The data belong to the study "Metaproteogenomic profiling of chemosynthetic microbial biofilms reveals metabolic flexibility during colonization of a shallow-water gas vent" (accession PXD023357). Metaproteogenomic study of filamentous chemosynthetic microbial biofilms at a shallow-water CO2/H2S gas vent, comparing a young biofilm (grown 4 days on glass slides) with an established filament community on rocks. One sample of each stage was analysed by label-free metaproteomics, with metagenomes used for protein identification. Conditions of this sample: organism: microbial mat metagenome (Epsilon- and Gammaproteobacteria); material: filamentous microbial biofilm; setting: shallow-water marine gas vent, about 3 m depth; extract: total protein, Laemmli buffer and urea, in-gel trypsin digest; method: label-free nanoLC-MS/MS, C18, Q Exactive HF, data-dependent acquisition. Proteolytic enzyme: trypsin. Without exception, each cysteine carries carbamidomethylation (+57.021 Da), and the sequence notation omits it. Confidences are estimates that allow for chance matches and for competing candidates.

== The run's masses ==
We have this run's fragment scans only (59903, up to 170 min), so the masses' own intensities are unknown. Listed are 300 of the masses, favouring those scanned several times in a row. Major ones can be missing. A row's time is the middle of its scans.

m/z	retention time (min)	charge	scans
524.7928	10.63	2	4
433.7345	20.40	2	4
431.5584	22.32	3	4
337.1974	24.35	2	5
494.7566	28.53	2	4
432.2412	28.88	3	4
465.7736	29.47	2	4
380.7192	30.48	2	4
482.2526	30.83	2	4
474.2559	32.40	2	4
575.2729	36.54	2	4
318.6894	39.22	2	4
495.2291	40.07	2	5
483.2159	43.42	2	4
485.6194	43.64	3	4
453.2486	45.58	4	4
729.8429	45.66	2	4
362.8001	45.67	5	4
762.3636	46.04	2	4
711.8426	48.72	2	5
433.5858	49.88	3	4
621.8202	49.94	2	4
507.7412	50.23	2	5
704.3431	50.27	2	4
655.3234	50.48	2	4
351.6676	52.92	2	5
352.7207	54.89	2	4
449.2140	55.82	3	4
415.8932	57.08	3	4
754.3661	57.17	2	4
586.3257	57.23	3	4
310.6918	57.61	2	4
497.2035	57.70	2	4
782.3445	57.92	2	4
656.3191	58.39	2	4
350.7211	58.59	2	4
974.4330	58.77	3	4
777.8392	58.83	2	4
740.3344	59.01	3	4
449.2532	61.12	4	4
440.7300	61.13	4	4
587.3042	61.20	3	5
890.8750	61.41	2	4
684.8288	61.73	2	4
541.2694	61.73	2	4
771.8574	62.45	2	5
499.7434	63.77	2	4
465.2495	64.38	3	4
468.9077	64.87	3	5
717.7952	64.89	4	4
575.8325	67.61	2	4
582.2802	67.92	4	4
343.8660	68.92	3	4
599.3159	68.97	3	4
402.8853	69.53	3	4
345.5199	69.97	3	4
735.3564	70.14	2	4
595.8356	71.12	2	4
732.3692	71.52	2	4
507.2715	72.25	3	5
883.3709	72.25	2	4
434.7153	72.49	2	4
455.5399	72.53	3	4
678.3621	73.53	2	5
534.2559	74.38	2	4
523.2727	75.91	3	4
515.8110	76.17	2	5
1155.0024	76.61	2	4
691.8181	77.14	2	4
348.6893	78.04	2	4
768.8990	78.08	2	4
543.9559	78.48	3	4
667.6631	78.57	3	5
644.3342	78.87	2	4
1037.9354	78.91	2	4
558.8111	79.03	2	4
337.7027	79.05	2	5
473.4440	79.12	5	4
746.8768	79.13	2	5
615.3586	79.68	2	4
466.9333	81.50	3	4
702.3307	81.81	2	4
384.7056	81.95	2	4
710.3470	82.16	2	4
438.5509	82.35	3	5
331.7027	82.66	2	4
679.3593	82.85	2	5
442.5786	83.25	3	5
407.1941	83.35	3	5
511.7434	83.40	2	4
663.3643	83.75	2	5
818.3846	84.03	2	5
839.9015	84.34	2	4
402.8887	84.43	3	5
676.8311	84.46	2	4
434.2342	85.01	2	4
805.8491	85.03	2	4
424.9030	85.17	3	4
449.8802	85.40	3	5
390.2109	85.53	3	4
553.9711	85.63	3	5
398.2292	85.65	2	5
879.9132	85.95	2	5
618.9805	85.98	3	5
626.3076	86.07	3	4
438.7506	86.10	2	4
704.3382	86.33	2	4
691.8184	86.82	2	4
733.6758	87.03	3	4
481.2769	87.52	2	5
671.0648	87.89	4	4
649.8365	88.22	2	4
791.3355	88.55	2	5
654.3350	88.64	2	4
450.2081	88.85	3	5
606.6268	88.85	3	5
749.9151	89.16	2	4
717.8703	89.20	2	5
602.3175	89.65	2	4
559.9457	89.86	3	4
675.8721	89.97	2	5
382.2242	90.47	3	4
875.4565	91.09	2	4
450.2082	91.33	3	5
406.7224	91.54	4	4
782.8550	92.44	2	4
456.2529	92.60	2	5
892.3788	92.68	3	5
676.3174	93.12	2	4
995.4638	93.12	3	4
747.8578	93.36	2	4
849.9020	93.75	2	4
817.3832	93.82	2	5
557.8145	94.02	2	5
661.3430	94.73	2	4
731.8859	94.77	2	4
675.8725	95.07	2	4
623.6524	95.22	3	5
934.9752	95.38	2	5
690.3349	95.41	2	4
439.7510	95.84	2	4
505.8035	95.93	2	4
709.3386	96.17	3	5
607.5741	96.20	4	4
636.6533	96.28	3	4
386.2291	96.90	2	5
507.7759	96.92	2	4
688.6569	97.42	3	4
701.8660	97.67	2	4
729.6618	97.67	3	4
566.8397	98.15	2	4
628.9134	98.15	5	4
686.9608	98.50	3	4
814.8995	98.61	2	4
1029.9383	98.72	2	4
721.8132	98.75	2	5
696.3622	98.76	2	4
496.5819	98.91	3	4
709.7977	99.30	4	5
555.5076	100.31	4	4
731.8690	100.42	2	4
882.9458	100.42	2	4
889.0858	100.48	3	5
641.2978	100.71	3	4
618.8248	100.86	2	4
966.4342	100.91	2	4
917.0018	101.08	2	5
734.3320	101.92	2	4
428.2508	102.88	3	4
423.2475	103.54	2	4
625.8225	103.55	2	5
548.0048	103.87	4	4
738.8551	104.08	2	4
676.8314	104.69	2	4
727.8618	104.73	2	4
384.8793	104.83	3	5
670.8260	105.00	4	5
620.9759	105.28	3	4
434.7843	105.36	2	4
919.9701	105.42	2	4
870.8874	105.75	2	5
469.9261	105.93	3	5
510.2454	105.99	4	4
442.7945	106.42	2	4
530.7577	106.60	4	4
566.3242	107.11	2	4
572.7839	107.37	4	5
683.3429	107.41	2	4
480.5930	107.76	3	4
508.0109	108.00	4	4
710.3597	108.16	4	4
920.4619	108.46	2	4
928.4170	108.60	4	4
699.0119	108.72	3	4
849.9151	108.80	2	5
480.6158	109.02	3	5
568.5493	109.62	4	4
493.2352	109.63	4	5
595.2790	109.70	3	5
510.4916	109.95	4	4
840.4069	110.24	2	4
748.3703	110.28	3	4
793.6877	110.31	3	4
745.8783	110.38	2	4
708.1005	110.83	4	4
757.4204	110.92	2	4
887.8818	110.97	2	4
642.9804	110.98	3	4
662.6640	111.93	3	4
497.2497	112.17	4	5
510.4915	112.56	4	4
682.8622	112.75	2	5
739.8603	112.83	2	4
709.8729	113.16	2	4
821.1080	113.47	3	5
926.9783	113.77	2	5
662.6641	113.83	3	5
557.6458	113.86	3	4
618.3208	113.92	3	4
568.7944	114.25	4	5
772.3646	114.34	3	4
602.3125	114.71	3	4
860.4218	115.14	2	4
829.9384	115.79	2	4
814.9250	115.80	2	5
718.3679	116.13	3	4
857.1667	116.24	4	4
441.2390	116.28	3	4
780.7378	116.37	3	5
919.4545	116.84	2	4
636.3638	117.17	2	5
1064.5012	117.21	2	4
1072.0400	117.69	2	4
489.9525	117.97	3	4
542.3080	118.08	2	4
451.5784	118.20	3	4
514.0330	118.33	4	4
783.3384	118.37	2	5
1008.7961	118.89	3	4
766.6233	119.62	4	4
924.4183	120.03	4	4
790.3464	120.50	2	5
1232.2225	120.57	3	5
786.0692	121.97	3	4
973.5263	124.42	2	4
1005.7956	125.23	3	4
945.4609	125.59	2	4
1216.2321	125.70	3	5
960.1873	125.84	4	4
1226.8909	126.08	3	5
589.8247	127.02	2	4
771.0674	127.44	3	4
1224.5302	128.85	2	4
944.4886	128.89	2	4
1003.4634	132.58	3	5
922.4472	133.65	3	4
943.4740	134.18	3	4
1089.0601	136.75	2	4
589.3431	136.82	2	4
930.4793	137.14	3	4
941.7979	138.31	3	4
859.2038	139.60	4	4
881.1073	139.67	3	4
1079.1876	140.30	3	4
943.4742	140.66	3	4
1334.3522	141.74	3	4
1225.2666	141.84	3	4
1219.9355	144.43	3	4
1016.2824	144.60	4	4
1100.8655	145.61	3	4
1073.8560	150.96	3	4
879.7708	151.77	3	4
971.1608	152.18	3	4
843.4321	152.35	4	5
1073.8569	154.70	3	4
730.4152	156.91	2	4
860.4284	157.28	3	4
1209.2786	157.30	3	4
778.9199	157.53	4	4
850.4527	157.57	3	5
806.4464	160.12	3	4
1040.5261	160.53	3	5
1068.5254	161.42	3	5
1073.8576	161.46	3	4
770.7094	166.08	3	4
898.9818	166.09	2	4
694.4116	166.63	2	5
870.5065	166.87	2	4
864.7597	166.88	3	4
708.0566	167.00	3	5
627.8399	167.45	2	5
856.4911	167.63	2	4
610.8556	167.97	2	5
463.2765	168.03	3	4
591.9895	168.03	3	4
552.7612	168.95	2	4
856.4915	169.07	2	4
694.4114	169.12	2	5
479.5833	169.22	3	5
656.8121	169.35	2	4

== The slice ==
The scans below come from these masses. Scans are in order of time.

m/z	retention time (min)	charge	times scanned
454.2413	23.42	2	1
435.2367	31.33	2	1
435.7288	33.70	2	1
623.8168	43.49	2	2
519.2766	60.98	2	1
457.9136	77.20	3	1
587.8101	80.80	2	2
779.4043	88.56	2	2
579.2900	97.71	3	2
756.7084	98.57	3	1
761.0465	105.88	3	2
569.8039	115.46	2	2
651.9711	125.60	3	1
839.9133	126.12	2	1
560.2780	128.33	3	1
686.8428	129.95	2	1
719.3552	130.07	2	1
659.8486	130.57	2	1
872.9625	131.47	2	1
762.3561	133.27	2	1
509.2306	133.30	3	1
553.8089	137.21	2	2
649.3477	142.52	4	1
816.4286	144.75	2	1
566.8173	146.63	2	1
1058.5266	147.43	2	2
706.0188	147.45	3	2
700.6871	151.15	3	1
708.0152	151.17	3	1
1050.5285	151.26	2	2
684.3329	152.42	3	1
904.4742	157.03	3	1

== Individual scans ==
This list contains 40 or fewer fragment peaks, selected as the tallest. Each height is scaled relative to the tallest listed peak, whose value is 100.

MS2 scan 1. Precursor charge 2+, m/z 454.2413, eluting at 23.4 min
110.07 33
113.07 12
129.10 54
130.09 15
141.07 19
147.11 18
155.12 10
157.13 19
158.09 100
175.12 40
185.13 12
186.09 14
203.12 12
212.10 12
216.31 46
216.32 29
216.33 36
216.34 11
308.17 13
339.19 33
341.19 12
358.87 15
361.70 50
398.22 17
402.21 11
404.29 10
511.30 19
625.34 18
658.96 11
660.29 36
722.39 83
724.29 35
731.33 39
Annotated peaks: 147.11 is y1 +K, 341.19 is y3 +HG, 398.22 is y4 +G, 511.30 is y5 +I, 625.34 is y6 +N, 722.39 is y7 +P, 361.70 is y7 2+, 186.09 is b2 +NA, 129.10 is y1-H2O, 130.09 is y1-NH3, 158.09 is a2, 212.10 is int PN, 308.17 is int IGH, 110.07 is immonium H
Call: NAPNIGHGK (confident)

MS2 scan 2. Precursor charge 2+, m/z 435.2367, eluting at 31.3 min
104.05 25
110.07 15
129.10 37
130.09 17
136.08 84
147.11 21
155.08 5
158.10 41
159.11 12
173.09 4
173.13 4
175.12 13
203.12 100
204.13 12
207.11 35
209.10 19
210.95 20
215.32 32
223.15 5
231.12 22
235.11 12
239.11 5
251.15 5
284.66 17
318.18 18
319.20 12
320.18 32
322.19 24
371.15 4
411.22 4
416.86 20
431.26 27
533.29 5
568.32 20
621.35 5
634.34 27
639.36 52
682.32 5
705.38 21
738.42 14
Annotated peaks: 147.11 is y1 +K, 204.13 is y2 +G, 318.18 is y3 +N, 431.26 is y4 +L, 568.32 is y5 +H, 284.66 is y5 2+, 639.36 is y6 +A, 320.18 is y6 2+, 738.42 is y7 +V, 231.12 is b2 +MV, 129.10 is y1-H2O, 130.09 is y1-NH3, 203.12 is a2, 209.10 is int AH, 223.15 is int HL-CO, 251.15 is int HL, 322.19 is int AHL, 104.05 is immonium M, 110.07 is immonium H
Call: MVAHLNGK (confident)

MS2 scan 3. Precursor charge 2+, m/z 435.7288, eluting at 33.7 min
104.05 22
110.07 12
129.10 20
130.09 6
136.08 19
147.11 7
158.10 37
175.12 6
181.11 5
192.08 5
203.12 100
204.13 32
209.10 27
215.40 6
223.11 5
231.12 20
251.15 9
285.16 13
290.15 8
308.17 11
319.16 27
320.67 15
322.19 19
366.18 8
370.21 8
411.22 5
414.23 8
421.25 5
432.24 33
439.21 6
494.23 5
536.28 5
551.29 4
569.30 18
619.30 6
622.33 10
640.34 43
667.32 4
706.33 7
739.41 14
Relative to scan 2, this peptide measures about 0.98 Da heavier. Shared peaks include that scan's b2, y1 and y2. Moved by the same mass, divided by the ion's charge: scan 2's y3 to 319.16, y4 to 432.24, y5 to 569.30, y5 2+ to 285.16, y6 to 640.34.
Annotated peaks: 147.11 is y1 +K, 204.13 is y2 +G, 319.16 is y3 +N(+0.98), 432.24 is y4 +L, 569.30 is y5 +H, 285.16 is y5 2+, 640.34 is y6 +A, 320.67 is y6 2+, 739.41 is y7 +V, 370.21 is y7 2+, 231.12 is b2 +MV, 439.21 is b4 +AH, 667.32 is b6 +LN(+0.98), 129.10 is y1-H2O, 130.09 is y1-NH3, 414.23 is y4-H2O, 706.33 is b7-H2O, 203.12 is a2, 411.22 is a4, 181.11 is int AH-CO, 209.10 is int AH, 251.15 is int HL, 308.17 is int VAH, 322.19 is int AHL, 366.18 is int HLN(+0.98), 421.25 is int VAHL, 104.05 is immonium M, 110.07 is immonium H
Call: MVAHLN(+0.98)GK (confident)

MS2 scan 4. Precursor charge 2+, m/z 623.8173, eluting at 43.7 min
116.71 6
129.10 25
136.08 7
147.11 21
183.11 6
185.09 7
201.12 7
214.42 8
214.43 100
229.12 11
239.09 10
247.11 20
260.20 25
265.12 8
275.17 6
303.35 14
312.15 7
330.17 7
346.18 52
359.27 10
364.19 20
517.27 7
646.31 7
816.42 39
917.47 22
Annotated peaks: no assignments
Call: no reliable match

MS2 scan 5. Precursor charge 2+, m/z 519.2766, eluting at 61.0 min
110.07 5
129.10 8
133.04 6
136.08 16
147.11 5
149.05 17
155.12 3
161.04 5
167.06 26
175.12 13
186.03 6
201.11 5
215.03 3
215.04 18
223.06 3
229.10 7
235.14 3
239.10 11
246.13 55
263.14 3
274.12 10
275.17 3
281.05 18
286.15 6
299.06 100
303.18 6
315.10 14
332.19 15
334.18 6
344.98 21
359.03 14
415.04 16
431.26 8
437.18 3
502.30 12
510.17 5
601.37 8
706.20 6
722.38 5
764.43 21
Annotated peaks: 147.11 is y1 +K, 275.17 is y2 +Q, 332.19 is y3 +G, 431.26 is y4 +V, 502.30 is y5 +A, 601.37 is y6 +V, 764.43 is y7 +Y, 274.12 is b2 +CI, 437.18 is b3 +Y, 129.10 is y1-H2O, 133.04 is a1, 246.13 is a2, 334.18 is int YVA, 136.08 is immonium Y
Call: CIYVAVGQK (confident)

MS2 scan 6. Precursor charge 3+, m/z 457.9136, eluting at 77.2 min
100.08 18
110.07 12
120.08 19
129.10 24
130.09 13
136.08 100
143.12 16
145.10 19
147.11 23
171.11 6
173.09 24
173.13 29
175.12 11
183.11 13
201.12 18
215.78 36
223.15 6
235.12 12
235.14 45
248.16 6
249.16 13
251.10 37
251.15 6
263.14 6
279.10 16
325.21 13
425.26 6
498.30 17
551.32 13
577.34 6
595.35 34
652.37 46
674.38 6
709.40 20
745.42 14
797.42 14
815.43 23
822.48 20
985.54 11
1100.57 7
Annotated peaks: 147.11 is y1 +K, 248.16 is y2 +T, 498.30 is y4 +HL, 595.35 is y5 +P, 709.40 is y6 +N, 822.48 is y7 +L, 985.54 is y8 +Y, 1100.57 is y9 +D, 173.09 is b2 +AT, 129.10 is y1-H2O, 130.09 is y1-NH3, 577.34 is y5-H2O, 145.10 is a2, 173.13 is int TV-CO, 183.11 is int TV-H2O, 201.12 is int TV, 223.15 is int HL-CO, 235.12 is int PH, 251.10 is int DY-CO, 251.15 is int HL, 279.10 is int DY, 110.07 is immonium H, 136.08 is immonium Y
Call: ATVDYLNPHLTK (confident)

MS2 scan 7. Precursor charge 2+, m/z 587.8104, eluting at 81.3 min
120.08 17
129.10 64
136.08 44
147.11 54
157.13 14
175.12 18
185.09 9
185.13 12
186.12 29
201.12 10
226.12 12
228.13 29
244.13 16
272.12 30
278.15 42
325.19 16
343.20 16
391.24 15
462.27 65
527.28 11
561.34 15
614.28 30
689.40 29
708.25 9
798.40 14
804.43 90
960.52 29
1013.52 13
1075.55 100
Annotated peaks: 147.11 is y1 +K, 278.15 is y2 +M, 391.24 is y3 +L, 462.27 is y4 +A, 561.34 is y5 +V, 689.40 is y6 +Q, 804.43 is y7 +D, 960.52 is y9 +GV, 1075.55 is y10 +N(+0.98), 272.12 is b3 +VN(+0.98)G, 614.28 is b6 +VDQ, 129.10 is y1-H2O, 244.13 is a3, 157.13 is int AL-CO, 185.13 is int AL, 228.13 is int QV
Call: VN(+0.98)GVDQVALMK (confident)

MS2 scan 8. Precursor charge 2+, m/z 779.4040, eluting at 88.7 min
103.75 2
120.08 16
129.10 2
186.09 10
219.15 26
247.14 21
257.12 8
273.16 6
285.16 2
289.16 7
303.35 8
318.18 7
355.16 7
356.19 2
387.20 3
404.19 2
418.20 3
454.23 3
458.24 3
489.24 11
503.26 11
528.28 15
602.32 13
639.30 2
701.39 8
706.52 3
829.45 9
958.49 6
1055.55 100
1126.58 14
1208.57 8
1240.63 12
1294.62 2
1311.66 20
Annotated peaks: 289.16 is y2 +NR, 418.20 is y3 +E, 489.24 is y4 +A, 602.32 is y5 +I, 701.39 is y6 +V, 829.45 is y7 +Q, 958.49 is y8 +E, 1055.55 is y9 +P, 528.28 is y9 2+, 1126.58 is y10 +A, 1240.63 is y11 +N, 1311.66 is y12 +A, 247.14 is b2 +FV, 318.18 is b3 +A, 503.26 is b5 +NA, 219.15 is a2, 186.09 is int AN, 257.12 is int ANA, 285.16 is int VAN, 355.16 is int PEQ, 356.19 is int VANA, 454.23 is int PEQV, 120.08 is immonium F
Call: FVANAPEQVIAENR (confident)

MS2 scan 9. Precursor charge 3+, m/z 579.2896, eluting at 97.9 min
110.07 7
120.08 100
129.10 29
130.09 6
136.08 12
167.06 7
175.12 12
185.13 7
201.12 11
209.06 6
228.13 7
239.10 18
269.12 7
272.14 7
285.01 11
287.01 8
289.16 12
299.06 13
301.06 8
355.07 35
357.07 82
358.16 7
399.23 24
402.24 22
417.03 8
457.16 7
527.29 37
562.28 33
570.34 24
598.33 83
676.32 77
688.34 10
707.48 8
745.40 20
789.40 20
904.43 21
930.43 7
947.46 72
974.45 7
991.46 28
Annotated peaks: 175.12 is y1 +R, 289.16 is y2 +N, 402.24 is y3 +L, 562.28 is y4 +C, 676.32 is y5 +N, 789.40 is y6 +L, 904.43 is y7 +D, 991.46 is y8 +S, 399.23 is b3 +RLE, 527.29 is b4 +Q, 598.33 is b5 +A, 745.40 is b6 +F, 947.46 is b8 +SD, 272.14 is y2-NH3, 930.43 is b8-NH3, 570.34 is a5, 228.13 is int LN, 120.08 is immonium F
Call: RLEQAFSDLNCLNR (confident)

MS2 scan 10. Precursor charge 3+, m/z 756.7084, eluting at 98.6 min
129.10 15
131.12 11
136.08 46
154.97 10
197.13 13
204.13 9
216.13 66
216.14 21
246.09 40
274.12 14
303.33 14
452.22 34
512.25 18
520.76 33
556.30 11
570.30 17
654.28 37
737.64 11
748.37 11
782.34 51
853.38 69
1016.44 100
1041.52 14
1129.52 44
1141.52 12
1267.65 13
Annotated peaks: 452.22 is y3 +YNR, 654.28 is y5 +SD, 782.34 is y6 +Q, 853.38 is y7 +A, 1016.44 is y8 +Y, 1129.52 is y9 +L, 274.12 is b2 +IC, 520.76 is b10 2+, 570.30 is b11 2+ +V, 512.25 is b10-NH3 2+, 136.08 is immonium Y
Call: ICGDKPLAANVLYAQSDYNR (probable)

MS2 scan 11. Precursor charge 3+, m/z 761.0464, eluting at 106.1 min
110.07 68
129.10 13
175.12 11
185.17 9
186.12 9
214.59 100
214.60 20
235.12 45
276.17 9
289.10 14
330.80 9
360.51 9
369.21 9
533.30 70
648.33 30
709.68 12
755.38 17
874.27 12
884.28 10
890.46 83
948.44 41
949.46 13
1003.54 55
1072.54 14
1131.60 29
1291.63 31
Annotated peaks: 175.12 is y1 +R, 890.46 is y8, 1003.54 is y9 +I, 1131.60 is y10 +Q, 1291.63 is y11 +C, 1072.54 is y19 2+, 235.12 is b2 +HP, 755.38 is precursor-NH3 3+, 289.10 is int CQ, 110.07 is immonium H
Call: HPDADKLNVCQIETN(+0.98)IGTVR (likely)

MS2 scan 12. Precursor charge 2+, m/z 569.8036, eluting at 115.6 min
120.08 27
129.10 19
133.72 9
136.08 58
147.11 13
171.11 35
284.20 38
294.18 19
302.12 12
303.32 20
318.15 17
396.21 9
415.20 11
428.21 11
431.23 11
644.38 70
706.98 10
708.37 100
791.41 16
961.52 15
Annotated peaks: 147.11 is y1 +K, 294.18 is y2 +F, 708.37 is y6, 428.21 is y7 2+ +M(+15.99), 171.11 is b2 +IG, 284.20 is b3 +I, 431.23 is b4 +M(+15.99), 129.10 is y1-H2O, 644.38 is y6-CH4SO, 791.41 is y7-CH4SO, 961.52 is y9-CH4SO, 302.12 is int M(+15.99)PG, 318.15 is int GIM(+15.99), 415.20 is int GIM(+15.99)P, 120.08 is immonium F
Call: IGIM(+15.99)PGM(+15.99)IFK (confident)

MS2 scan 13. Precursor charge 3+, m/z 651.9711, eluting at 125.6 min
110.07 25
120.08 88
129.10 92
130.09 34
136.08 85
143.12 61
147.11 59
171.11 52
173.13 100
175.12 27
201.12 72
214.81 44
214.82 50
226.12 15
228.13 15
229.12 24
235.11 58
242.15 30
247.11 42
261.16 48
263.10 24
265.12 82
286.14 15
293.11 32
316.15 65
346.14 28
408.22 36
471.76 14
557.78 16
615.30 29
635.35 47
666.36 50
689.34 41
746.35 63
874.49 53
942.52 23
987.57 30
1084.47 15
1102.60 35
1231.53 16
Annotated peaks: 147.11 is y1 +K, 261.16 is y2 +N, 408.22 is y3 +F, 635.35 is y5 +NL, 942.52 is y8 +GHI, 471.76 is y8 2+, 557.78 is y10 2+ +GD, 615.30 is y11 2+ +D, 746.35 is y13 2+ +DF, 293.11 is b2 +EY, 129.10 is y1-H2O, 130.09 is y1-NH3, 346.14 is b3-H2O, 265.12 is a2, 143.12 is int AV-CO, 171.11 is int AV, 228.13 is int IN, 235.11 is int YA, 263.10 is int DF, 286.14 is int AVD, 110.07 is immonium H, 120.08 is immonium F, 136.08 is immonium Y
Call: EYAVDFDGDGHINLFNK (confident)

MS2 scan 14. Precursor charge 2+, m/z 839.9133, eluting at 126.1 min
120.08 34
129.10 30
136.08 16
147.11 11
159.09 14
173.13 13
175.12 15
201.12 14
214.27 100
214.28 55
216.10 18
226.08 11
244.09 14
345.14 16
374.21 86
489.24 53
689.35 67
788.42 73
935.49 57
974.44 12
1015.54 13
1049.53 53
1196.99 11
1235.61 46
Annotated peaks: 175.12 is y1 +R, 374.21 is y4 +GAA, 489.24 is y5 +D, 689.35 is y7 +SL, 788.42 is y8 +V, 935.49 is y9 +F, 1049.53 is y10 +N, 1235.61 is y11 +W, 201.12 is b2 +VT, 173.13 is a2, 216.10 is int TN, 226.08 is int NE-H2O, 244.09 is int NE, 345.14 is int TNE, 120.08 is immonium F, 159.09 is immonium W
Call: VTNEWNFVSLDGAAR (confident)

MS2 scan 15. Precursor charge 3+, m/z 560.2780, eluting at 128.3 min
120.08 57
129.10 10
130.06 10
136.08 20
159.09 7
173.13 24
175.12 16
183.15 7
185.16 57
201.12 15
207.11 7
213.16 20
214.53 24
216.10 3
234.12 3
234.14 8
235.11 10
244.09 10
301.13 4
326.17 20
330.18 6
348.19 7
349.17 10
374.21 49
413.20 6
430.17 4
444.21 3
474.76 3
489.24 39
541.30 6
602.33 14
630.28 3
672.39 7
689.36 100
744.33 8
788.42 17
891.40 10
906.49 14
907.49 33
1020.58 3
The same neutral mass as scan 14, at another charge, but 2 min later. The peaks in common include scan 14's b2, y1, y4, y5, y7 and y8.
Annotated peaks: 175.12 is y1 +R, 374.21 is y4 +GAA, 489.24 is y5 +D, 602.33 is y6 +L, 689.36 is y7 +S, 788.42 is y8 +V, 201.12 is b2 +VT, 444.21 is b4 +NE, 630.28 is b5 +W, 744.33 is b6 +N, 891.40 is b7 +F, 173.13 is a2, 216.10 is int TN, 244.09 is int NE, 301.13 is int WN, 430.17 is int NEW, 120.08 is immonium F, 159.09 is immonium W
Call: VTNEWNFVSLDGAAR (confident)

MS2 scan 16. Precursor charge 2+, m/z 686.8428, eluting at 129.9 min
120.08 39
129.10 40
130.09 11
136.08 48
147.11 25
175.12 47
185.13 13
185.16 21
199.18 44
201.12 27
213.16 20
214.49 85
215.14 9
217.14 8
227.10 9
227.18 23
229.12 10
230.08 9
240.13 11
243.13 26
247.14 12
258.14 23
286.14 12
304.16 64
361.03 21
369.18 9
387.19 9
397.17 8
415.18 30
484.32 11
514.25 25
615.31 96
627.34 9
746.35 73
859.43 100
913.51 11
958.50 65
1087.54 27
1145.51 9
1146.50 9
Annotated peaks: 175.12 is y1 +R, 304.16 is y2 +E, 615.31 is y5 +PVD, 746.35 is y6 +M, 859.43 is y7 +L, 958.50 is y8 +V, 1087.54 is y9 +E, 286.14 is b3 +N(+0.98)GL, 415.18 is b4 +E, 514.25 is b5 +V, 627.34 is b6 +L, 397.17 is b4-H2O, 258.14 is a3, 387.19 is a4, 185.16 is int VL-CO, 201.12 is int EV-CO, 213.16 is int VL, 215.14 is int LE-CO, 229.12 is int EV, 243.13 is int LE
Call: N(+0.98)GLEVLMPVDER (confident)

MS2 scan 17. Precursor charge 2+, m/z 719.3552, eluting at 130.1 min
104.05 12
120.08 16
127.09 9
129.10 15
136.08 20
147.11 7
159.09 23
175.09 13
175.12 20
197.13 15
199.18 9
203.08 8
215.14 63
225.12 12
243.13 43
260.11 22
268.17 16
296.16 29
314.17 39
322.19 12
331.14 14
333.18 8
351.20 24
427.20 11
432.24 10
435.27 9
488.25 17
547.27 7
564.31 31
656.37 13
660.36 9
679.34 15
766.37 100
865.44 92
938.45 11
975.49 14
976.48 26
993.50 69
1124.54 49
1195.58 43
Annotated peaks: 175.12 is y1 +R, 322.19 is y2 +F, 435.27 is y3 +L, 564.31 is y4 +E, 679.34 is y5 +D, 766.37 is y6 +S, 865.44 is y7 +V, 993.50 is y8 +Q, 1124.54 is y9 +M, 1195.58 is y10 +A, 243.13 is b2 +EL, 314.17 is b3 +A, 975.49 is y8-H2O, 976.48 is y8-NH3, 488.25 is y8-H2O 2+, 225.12 is b2-H2O, 296.16 is b3-H2O, 427.20 is b4-H2O, 215.14 is a2, 175.09 is int AM-CO, 203.08 is int AM, 260.11 is int MQ, 331.14 is int AMQ, 104.05 is immonium M, 120.08 is immonium F
Call: ELAMQVSDELFR (confident)

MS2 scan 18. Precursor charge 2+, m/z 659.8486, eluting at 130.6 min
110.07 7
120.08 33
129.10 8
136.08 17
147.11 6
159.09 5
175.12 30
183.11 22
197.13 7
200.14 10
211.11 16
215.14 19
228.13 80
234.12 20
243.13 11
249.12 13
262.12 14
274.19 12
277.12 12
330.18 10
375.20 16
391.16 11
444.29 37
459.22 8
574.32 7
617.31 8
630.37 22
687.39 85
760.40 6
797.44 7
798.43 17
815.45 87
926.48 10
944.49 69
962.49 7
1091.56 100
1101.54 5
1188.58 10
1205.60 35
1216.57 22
Annotated peaks: 175.12 is y1 +R, 274.19 is y2 +V, 444.29 is y4 +GL, 630.37 is y5 +W, 687.39 is y6 +G, 815.45 is y7 +Q, 944.49 is y8 +E, 1091.56 is y9 +F, 1205.60 is y10 +N, 228.13 is b2 +IN, 375.20 is b3 +F, 798.43 is y7-NH3, 926.48 is y8-H2O, 1188.58 is y10-NH3, 211.11 is b2-NH3, 200.14 is a2, 234.12 is int NF-CO, 249.12 is int FE-CO, 262.12 is int NF, 277.12 is int FE, 391.16 is int NFE, 120.08 is immonium F, 159.09 is immonium W
Call: INFEQGWGLVR (confident)

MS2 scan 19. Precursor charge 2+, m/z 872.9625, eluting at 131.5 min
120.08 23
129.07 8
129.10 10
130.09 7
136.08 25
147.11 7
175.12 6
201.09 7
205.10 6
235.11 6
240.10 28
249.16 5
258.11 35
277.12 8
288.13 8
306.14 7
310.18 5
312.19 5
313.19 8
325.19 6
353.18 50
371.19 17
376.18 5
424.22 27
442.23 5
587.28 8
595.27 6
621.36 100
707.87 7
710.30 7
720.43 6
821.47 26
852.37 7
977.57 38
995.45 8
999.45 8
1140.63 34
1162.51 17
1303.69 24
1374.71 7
Annotated peaks: 147.11 is y1 +K, 310.18 is y2 +Y, 621.36 is y5 +PTL, 821.47 is y7 +SI, 977.57 is y9 +GV, 1140.63 is y10 +Y, 1303.69 is y11 +Y, 1374.71 is y12 +A, 258.11 is b2 +EQ, 371.19 is b3 +L, 442.23 is b4 +A, 129.10 is y1-H2O, 130.09 is y1-NH3, 240.10 is b2-H2O, 353.18 is b3-H2O, 424.22 is b4-H2O, 587.28 is b5-H2O, 235.11 is int AY, 312.19 is int IPT, 313.19 is int QLA, 136.08 is immonium Y
Call: EQLAYYGVSIPTLYK (confident)

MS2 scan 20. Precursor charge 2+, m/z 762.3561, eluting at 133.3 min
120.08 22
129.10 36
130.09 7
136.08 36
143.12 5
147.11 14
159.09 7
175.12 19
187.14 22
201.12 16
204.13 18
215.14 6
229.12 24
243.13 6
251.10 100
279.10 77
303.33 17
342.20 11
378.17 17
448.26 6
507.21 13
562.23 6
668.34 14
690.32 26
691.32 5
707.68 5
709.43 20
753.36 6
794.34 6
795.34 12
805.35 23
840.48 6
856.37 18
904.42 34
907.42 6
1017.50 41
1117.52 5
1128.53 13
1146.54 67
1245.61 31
Annotated peaks: 147.11 is y1 +K, 204.13 is y2 +G, 448.26 is y4 +PF, 668.34 is y6 +YG, 805.35 is y7 +D(+21.98), 904.42 is y8 +V, 1017.50 is y9 +L, 1146.54 is y10 +E, 1245.61 is y11 +V, 279.10 is b2 +DY, 378.17 is b3 +V, 507.21 is b4 +E, 856.37 is b7 +LVD(+21.98), 129.10 is y1-H2O, 130.09 is y1-NH3, 1128.53 is y10-H2O, 251.10 is a2, 201.12 is int VE-CO, 215.14 is int EL-CO, 229.12 is int VE, 243.13 is int EL, 342.20 is int VEL, 120.08 is immonium F, 136.08 is immonium Y
Call: DYVELVDYGPFGK with a sodium ion in place of a proton (+21.982 Da); the site is not settled (probable)

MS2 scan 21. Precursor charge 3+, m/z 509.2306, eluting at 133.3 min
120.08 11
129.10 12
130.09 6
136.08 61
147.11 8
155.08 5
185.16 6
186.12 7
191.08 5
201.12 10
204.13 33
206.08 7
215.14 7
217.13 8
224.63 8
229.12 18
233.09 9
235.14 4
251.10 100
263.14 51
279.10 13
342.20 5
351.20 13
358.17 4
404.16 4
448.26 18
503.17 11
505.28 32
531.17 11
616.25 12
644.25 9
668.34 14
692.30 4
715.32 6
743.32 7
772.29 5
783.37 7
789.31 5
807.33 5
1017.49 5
Against scan 20, the neutral mass is about 1.97 Da heavier. Shared peaks include scan 20's b2, y1, y2, y4 and y6.
Annotated peaks: 147.11 is y1 +K, 204.13 is y2 +G, 351.20 is y3 +F, 448.26 is y4 +P, 224.63 is y4 2+, 505.28 is y5 +G, 668.34 is y6 +Y, 783.37 is y7 +D, 279.10 is b2 +DY, 531.17 is b4 +VE(+23.96), 644.25 is b5 +L, 743.32 is b6 +V, 129.10 is y1-H2O, 130.09 is y1-NH3, 186.12 is y2-H2O, 251.10 is a2, 503.17 is a4, 616.25 is a5, 715.32 is a6, 155.08 is int GP, 235.14 is int YV-CO, 263.14 is int YV, 120.08 is immonium F, 136.08 is immonium Y
Call: DYVELVDYGPFGK, carrying an aluminium ion in place of three protons (+23.958 Da) at an undetermined site (probable)

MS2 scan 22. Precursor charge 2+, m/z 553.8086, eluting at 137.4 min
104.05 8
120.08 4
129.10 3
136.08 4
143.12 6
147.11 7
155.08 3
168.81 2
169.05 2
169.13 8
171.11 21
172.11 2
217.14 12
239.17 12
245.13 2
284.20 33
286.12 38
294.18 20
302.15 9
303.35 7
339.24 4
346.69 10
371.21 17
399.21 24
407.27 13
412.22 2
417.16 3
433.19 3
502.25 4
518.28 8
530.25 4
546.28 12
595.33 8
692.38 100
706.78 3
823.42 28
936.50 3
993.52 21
Compared with scan 12, this peptide measures about 31.99 Da lighter. The peaks in common include that scan's b2, b3, y1 and y2. Shifted by that mass, divided by the ion's charge: that scan's y7 2+ to 412.22.
Annotated peaks: 147.11 is y1 +K, 294.18 is y2 +F, 407.27 is y3 +I, 595.33 is y5 +GM, 692.38 is y6 +P, 346.69 is y6 2+, 823.42 is y7 +M, 412.22 is y7 2+, 936.50 is y8 +I, 993.52 is y9 +G, 171.11 is b2 +IG, 284.20 is b3 +I, 129.10 is y1-H2O, 143.12 is a2, 155.08 is int PG, 217.14 is int IM-CO, 245.13 is int IM, 286.12 is int MPG, 302.15 is int GIM, 399.21 is int GIMP, 417.16 is int MPGM, 546.28 is int PGMIF, 104.05 is immonium M, 120.08 is immonium F
Call: IGIMPGMIFK (confident)

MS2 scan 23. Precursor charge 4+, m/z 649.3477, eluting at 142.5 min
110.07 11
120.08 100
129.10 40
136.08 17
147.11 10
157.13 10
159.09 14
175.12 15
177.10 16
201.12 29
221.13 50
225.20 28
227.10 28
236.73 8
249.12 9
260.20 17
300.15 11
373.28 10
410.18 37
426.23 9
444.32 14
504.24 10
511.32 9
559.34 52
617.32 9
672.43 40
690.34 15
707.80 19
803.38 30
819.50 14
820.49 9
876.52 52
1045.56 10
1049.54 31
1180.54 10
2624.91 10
Annotated peaks: no assignments
Call: unknown

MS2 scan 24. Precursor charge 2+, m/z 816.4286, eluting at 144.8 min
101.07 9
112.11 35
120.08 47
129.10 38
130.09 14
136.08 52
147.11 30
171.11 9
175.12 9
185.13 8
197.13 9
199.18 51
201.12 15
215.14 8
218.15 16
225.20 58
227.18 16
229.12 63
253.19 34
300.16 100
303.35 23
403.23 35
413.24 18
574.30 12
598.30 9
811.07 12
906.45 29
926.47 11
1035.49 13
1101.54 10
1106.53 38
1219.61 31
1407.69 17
Annotated peaks: 147.11 is y1 +K, 218.15 is y2 +A, 403.23 is y4 +NA, 906.45 is y9, 1035.49 is y10 +E, 1106.53 is y11 +A, 1219.61 is y12 +L, 229.12 is b2 +LD, 300.16 is b3 +A, 413.24 is b4 +I, 129.10 is y1-H2O, 130.09 is y1-NH3, 201.12 is a2, 171.11 is int GI, 185.13 is int AI, 199.18 is int IL-CO, 227.18 is int IL
Call: LDAILAEAMMGINAAK (confident)

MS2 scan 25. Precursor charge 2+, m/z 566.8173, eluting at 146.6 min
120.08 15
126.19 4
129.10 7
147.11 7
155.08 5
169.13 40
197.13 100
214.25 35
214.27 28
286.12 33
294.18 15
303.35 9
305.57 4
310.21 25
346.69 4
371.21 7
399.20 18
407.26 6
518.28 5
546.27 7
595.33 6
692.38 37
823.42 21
Compared with scan 22, this peptide measures about 26.02 Da heavier. Shared peaks include that scan's y1, y2, y3, y6, y6 2+ and y7. Moved by the same mass: scan 22's b2 to 197.13, b3 to 310.21.
Annotated peaks: 147.11 is y1 +K, 294.18 is y2 +F, 407.26 is y3 +I, 692.38 is y6 +PGM, 346.69 is y6 2+, 823.42 is y7 +M, 197.13 is b2 +(+26.02)-IG, 310.21 is b3 +I, 595.33 is b6 +MPG, 129.10 is y1-H2O, 169.13 is a2, 155.08 is int PG, 286.12 is int MPG, 399.20 is int GIMP, 546.27 is int PGMIF, 120.08 is immonium F
Call: (+26.02)-IGIMPGMIFK (probable)

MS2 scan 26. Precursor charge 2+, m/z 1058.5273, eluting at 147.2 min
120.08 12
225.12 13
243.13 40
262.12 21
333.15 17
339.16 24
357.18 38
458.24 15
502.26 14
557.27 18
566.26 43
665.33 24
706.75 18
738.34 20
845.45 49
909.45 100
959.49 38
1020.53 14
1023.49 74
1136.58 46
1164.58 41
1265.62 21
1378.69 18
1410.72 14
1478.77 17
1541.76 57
Annotated peaks: 566.26 is y5, 665.33 is y6 +V, 909.45 is y8 +PF, 1023.49 is y9 +N, 1136.58 is y10 +I, 1265.62 is y11 +E, 1378.69 is y12 +L, 1541.76 is y13 +Y, 243.13 is b2 +EL, 357.18 is b3 +N, 738.34 is b6 +FAY, 502.26 is y5-CH4SO, 845.45 is y8-CH4SO, 959.49 is y9-CH4SO, 225.12 is b2-H2O, 339.16 is b3-H2O, 557.27 is b5-H2O, 262.12 is int NF, 333.15 is int NFA, 458.24 is int NPFV, 120.08 is immonium F
Call: ELNFAYLEINPFVM(+15.99)QGSK (confident)

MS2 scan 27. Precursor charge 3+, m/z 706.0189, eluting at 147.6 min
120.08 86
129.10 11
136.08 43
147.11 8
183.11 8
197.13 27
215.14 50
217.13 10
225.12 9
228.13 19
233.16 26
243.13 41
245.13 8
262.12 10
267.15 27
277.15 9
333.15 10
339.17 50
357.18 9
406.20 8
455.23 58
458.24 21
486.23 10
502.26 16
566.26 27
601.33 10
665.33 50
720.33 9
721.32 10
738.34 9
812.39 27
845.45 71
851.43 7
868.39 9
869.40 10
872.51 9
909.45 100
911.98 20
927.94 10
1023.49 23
The same neutral mass as scan 26, in a different charge state and at about the same time. The peaks in common include scan 26's b2, b3, b6, y5, y6, y8 and y9.
Annotated peaks: 147.11 is y1 +K, 566.26 is y5, 665.33 is y6 +V, 812.39 is y7 +F, 909.45 is y8 +P, 455.23 is y8 2+, 1023.49 is y9 +N, 243.13 is b2 +EL, 357.18 is b3 +N, 738.34 is b6 +FAY, 851.43 is b7 +L, 129.10 is y1-H2O, 502.26 is y5-CH4SO, 601.33 is y6-CH4SO, 845.45 is y8-CH4SO, 225.12 is b2-H2O, 339.17 is b3-H2O, 486.23 is b4-H2O, 720.33 is b6-H2O, 721.32 is b6-NH3, 215.14 is a2, 217.13 is int PF-CO, 228.13 is int LN, 245.13 is int PF, 262.12 is int NF, 277.15 is int YL, 333.15 is int NFA, 406.20 is int YLE, 458.24 is int NPFV, 120.08 is immonium F, 136.08 is immonium Y
Call: ELNFAYLEINPFVM(+15.99)QGSK (confident)

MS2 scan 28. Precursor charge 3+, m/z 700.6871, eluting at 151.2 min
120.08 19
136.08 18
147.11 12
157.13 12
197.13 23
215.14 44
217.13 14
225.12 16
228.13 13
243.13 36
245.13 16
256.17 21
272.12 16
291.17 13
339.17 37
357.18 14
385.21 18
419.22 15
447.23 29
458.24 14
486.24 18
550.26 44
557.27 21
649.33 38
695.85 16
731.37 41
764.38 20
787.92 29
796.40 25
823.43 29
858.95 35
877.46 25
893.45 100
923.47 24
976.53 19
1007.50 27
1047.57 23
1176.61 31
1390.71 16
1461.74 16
Compared with scan 27, the neutral mass is about 16.00 Da lighter. Recurring here: that scan's b2, b3 and y1. Moved by the same mass, divided by the ion's charge: that scan's y5 to 550.26, y6 to 649.33, y7 to 796.40, y8 to 893.45, y8 2+ to 447.23.
Annotated peaks: 147.11 is y1 +K, 291.17 is y3 +GS, 419.22 is y4 +Q, 550.26 is y5 +M, 649.33 is y6 +V, 796.40 is y7 +F, 893.45 is y8 +P, 447.23 is y8 2+, 1007.50 is y9 +N, 243.13 is b2 +EL, 357.18 is b3 +N, 225.12 is b2-H2O, 339.17 is b3-H2O, 486.24 is b4-H2O, 557.27 is b5-H2O, 215.14 is a2, 217.13 is int PF-CO, 228.13 is int LN, 245.13 is int PF, 458.24 is int NPFV, 120.08 is immonium F, 136.08 is immonium Y
Call: ELNFAYLEINPFVMQGSK (confident)

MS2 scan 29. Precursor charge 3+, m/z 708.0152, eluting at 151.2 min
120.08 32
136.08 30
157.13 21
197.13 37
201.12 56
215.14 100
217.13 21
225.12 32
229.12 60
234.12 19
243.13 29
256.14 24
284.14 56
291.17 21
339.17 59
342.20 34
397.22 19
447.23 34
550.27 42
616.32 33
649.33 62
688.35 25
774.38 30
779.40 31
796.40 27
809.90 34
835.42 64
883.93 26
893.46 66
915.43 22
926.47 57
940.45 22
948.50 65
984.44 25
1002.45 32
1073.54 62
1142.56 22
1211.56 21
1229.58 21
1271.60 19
Compared with scan 28, this peptide measures about 21.98 Da heavier. Recurring here: that scan's b2, y3, y5, y6, y7, y8 and y8 2+.
Annotated peaks: 291.17 is y3 +GSK, 550.27 is y5 +MQ, 649.33 is y6 +V, 796.40 is y7 +F, 893.46 is y8 +P, 447.23 is y8 2+, 1271.60 is y11 +E(+21.98)IN, 774.38 is y13 2+ +YL, 809.90 is y14 2+ +A, 940.45 is y16 2+ +NF, 243.13 is b2 +EL, 1002.45 is b8, 1229.58 is b10 +IN, 225.12 is b2-H2O, 339.17 is b3-H2O, 984.44 is b8-H2O, 1211.56 is b10-H2O, 215.14 is a2, 120.08 is immonium F, 136.08 is immonium Y
Call: ELNFAYLEINPFVMQGSK, carrying a sodium ion in place of a proton (+21.982 Da) at an undetermined site (probable)

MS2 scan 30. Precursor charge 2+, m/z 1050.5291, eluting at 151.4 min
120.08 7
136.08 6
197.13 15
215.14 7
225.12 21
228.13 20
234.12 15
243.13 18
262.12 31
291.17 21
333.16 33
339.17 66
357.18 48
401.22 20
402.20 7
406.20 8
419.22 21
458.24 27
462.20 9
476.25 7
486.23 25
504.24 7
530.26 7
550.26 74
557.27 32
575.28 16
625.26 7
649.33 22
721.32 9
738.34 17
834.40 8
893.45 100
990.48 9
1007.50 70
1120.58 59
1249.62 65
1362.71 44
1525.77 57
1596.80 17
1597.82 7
The same neutral mass as scan 28, at another charge and at about the same time. Shared peaks include that scan's b2, b3, y3, y4, y5, y6, y8 and y9.
Annotated peaks: 291.17 is y3 +GSK, 419.22 is y4 +Q, 550.26 is y5 +M, 649.33 is y6 +V, 893.45 is y8 +PF, 1007.50 is y9 +N, 1120.58 is y10 +I, 1249.62 is y11 +E, 1362.71 is y12 +L, 1525.77 is y13 +Y, 1596.80 is y14 +A, 243.13 is b2 +EL, 357.18 is b3 +N, 504.24 is b4 +F, 575.28 is b5 +A, 738.34 is b6 +Y, 401.22 is y4-H2O, 402.20 is y4-NH3, 990.48 is y9-NH3, 225.12 is b2-H2O, 339.17 is b3-H2O, 486.23 is b4-H2O, 557.27 is b5-H2O, 721.32 is b6-NH3, 834.40 is b7-NH3, 215.14 is a2, 476.25 is a4, 228.13 is int LN, 234.12 is int NF-CO, 262.12 is int NF, 333.16 is int NFA, 406.20 is int YLE, 458.24 is int NPFV, 120.08 is immonium F, 136.08 is immonium Y
Call: ELNFAYLEINPFVMQGSK (confident)

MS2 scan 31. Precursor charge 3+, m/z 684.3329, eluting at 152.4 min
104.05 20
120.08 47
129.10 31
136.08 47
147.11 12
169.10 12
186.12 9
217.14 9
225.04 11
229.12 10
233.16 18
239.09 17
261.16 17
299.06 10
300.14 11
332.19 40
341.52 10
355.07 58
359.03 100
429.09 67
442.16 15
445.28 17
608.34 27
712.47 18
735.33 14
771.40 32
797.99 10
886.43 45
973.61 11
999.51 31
Annotated peaks: 147.11 is y1 +K, 332.19 is y3 +AN, 445.28 is y4 +I, 608.34 is y5 +Y, 771.40 is y6 +Y, 886.43 is y7 +D, 999.51 is y8 +I, 261.16 is b2 +IF, 129.10 is y1-H2O, 735.33 is b6-H2O, 233.16 is a2, 169.10 is int PA, 229.12 is int ID, 300.14 is int PAM, 442.16 is int DYY, 104.05 is immonium M, 120.08 is immonium F, 136.08 is immonium Y
Call: IFDETFPAMIDYYIANK (confident)

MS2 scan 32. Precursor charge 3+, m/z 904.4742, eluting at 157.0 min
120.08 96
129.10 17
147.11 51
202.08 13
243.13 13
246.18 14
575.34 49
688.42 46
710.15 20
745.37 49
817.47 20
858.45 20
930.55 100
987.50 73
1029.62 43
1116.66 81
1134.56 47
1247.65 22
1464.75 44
Annotated peaks: 147.11 is y1 +K, 246.18 is y2 +V, 575.34 is y5 +SEL, 688.42 is y6 +L, 817.47 is y7 +E, 930.55 is y8 +L, 1029.62 is y9 +V, 1116.66 is y10 +S, 1464.75 is y13 +SNM(+15.99), 745.37 is b7, 858.45 is b8 +L, 987.50 is b9 +E, 1134.56 is b10 +F, 1247.65 is b11 +I, 129.10 is y1-H2O, 202.08 is int SN, 243.13 is int LE, 120.08 is immonium F
Call: ATTKEDVLEFISNM(+15.99)SVLELSELVK (confident)

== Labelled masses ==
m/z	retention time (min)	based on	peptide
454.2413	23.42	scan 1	NAPNIGHGK
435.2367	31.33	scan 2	MVAHLNGK
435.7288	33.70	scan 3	MVAHLN(+0.98)GK
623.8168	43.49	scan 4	unknown
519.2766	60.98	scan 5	CIYVAVGQK
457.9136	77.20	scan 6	ATVDYLNPHLTK
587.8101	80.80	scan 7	VN(+0.98)GVDQVALMK
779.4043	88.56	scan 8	FVANAPEQVIAENR
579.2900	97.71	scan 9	RLEQAFSDLNCLNR
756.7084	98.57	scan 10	ICGDKPLAANVLYAQSDYNR
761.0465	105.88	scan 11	HPDADKLNVCQIETN(+0.98)IGTVR (uncertain)
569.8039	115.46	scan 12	IGIM(+15.99)PGM(+15.99)IFK
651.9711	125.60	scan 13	EYAVDFDGDGHINLFNK
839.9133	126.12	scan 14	VTNEWNFVSLDGAAR
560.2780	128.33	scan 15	VTNEWNFVSLDGAAR
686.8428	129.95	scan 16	N(+0.98)GLEVLMPVDER
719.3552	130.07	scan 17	ELAMQVSDELFR
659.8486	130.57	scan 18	INFEQGWGLVR
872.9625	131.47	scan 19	EQLAYYGVSIPTLYK
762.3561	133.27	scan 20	DYVELVDYGPFGK plus a sodium ion in place of a proton (+21.982 Da), site not determined
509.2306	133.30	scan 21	DYVELVDYGPFGK and an aluminium ion in place of three protons (+23.958 Da), position not fixed by the fragments
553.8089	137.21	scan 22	IGIMPGMIFK
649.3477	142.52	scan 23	unknown
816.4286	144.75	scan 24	LDAILAEAMMGINAAK
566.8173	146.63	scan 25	(+26.02)-IGIMPGMIFK
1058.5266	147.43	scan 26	ELNFAYLEINPFVM(+15.99)QGSK
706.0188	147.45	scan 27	ELNFAYLEINPFVM(+15.99)QGSK
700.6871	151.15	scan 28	ELNFAYLEINPFVMQGSK
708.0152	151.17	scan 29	ELNFAYLEINPFVMQGSK with a sodium ion in place of a proton (+21.982 Da); the site is not settled
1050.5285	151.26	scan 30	ELNFAYLEINPFVMQGSK
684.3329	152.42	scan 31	IFDETFPAMIDYYIANK
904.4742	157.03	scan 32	ATTKEDVLEFISNM(+15.99)SVLELSELVK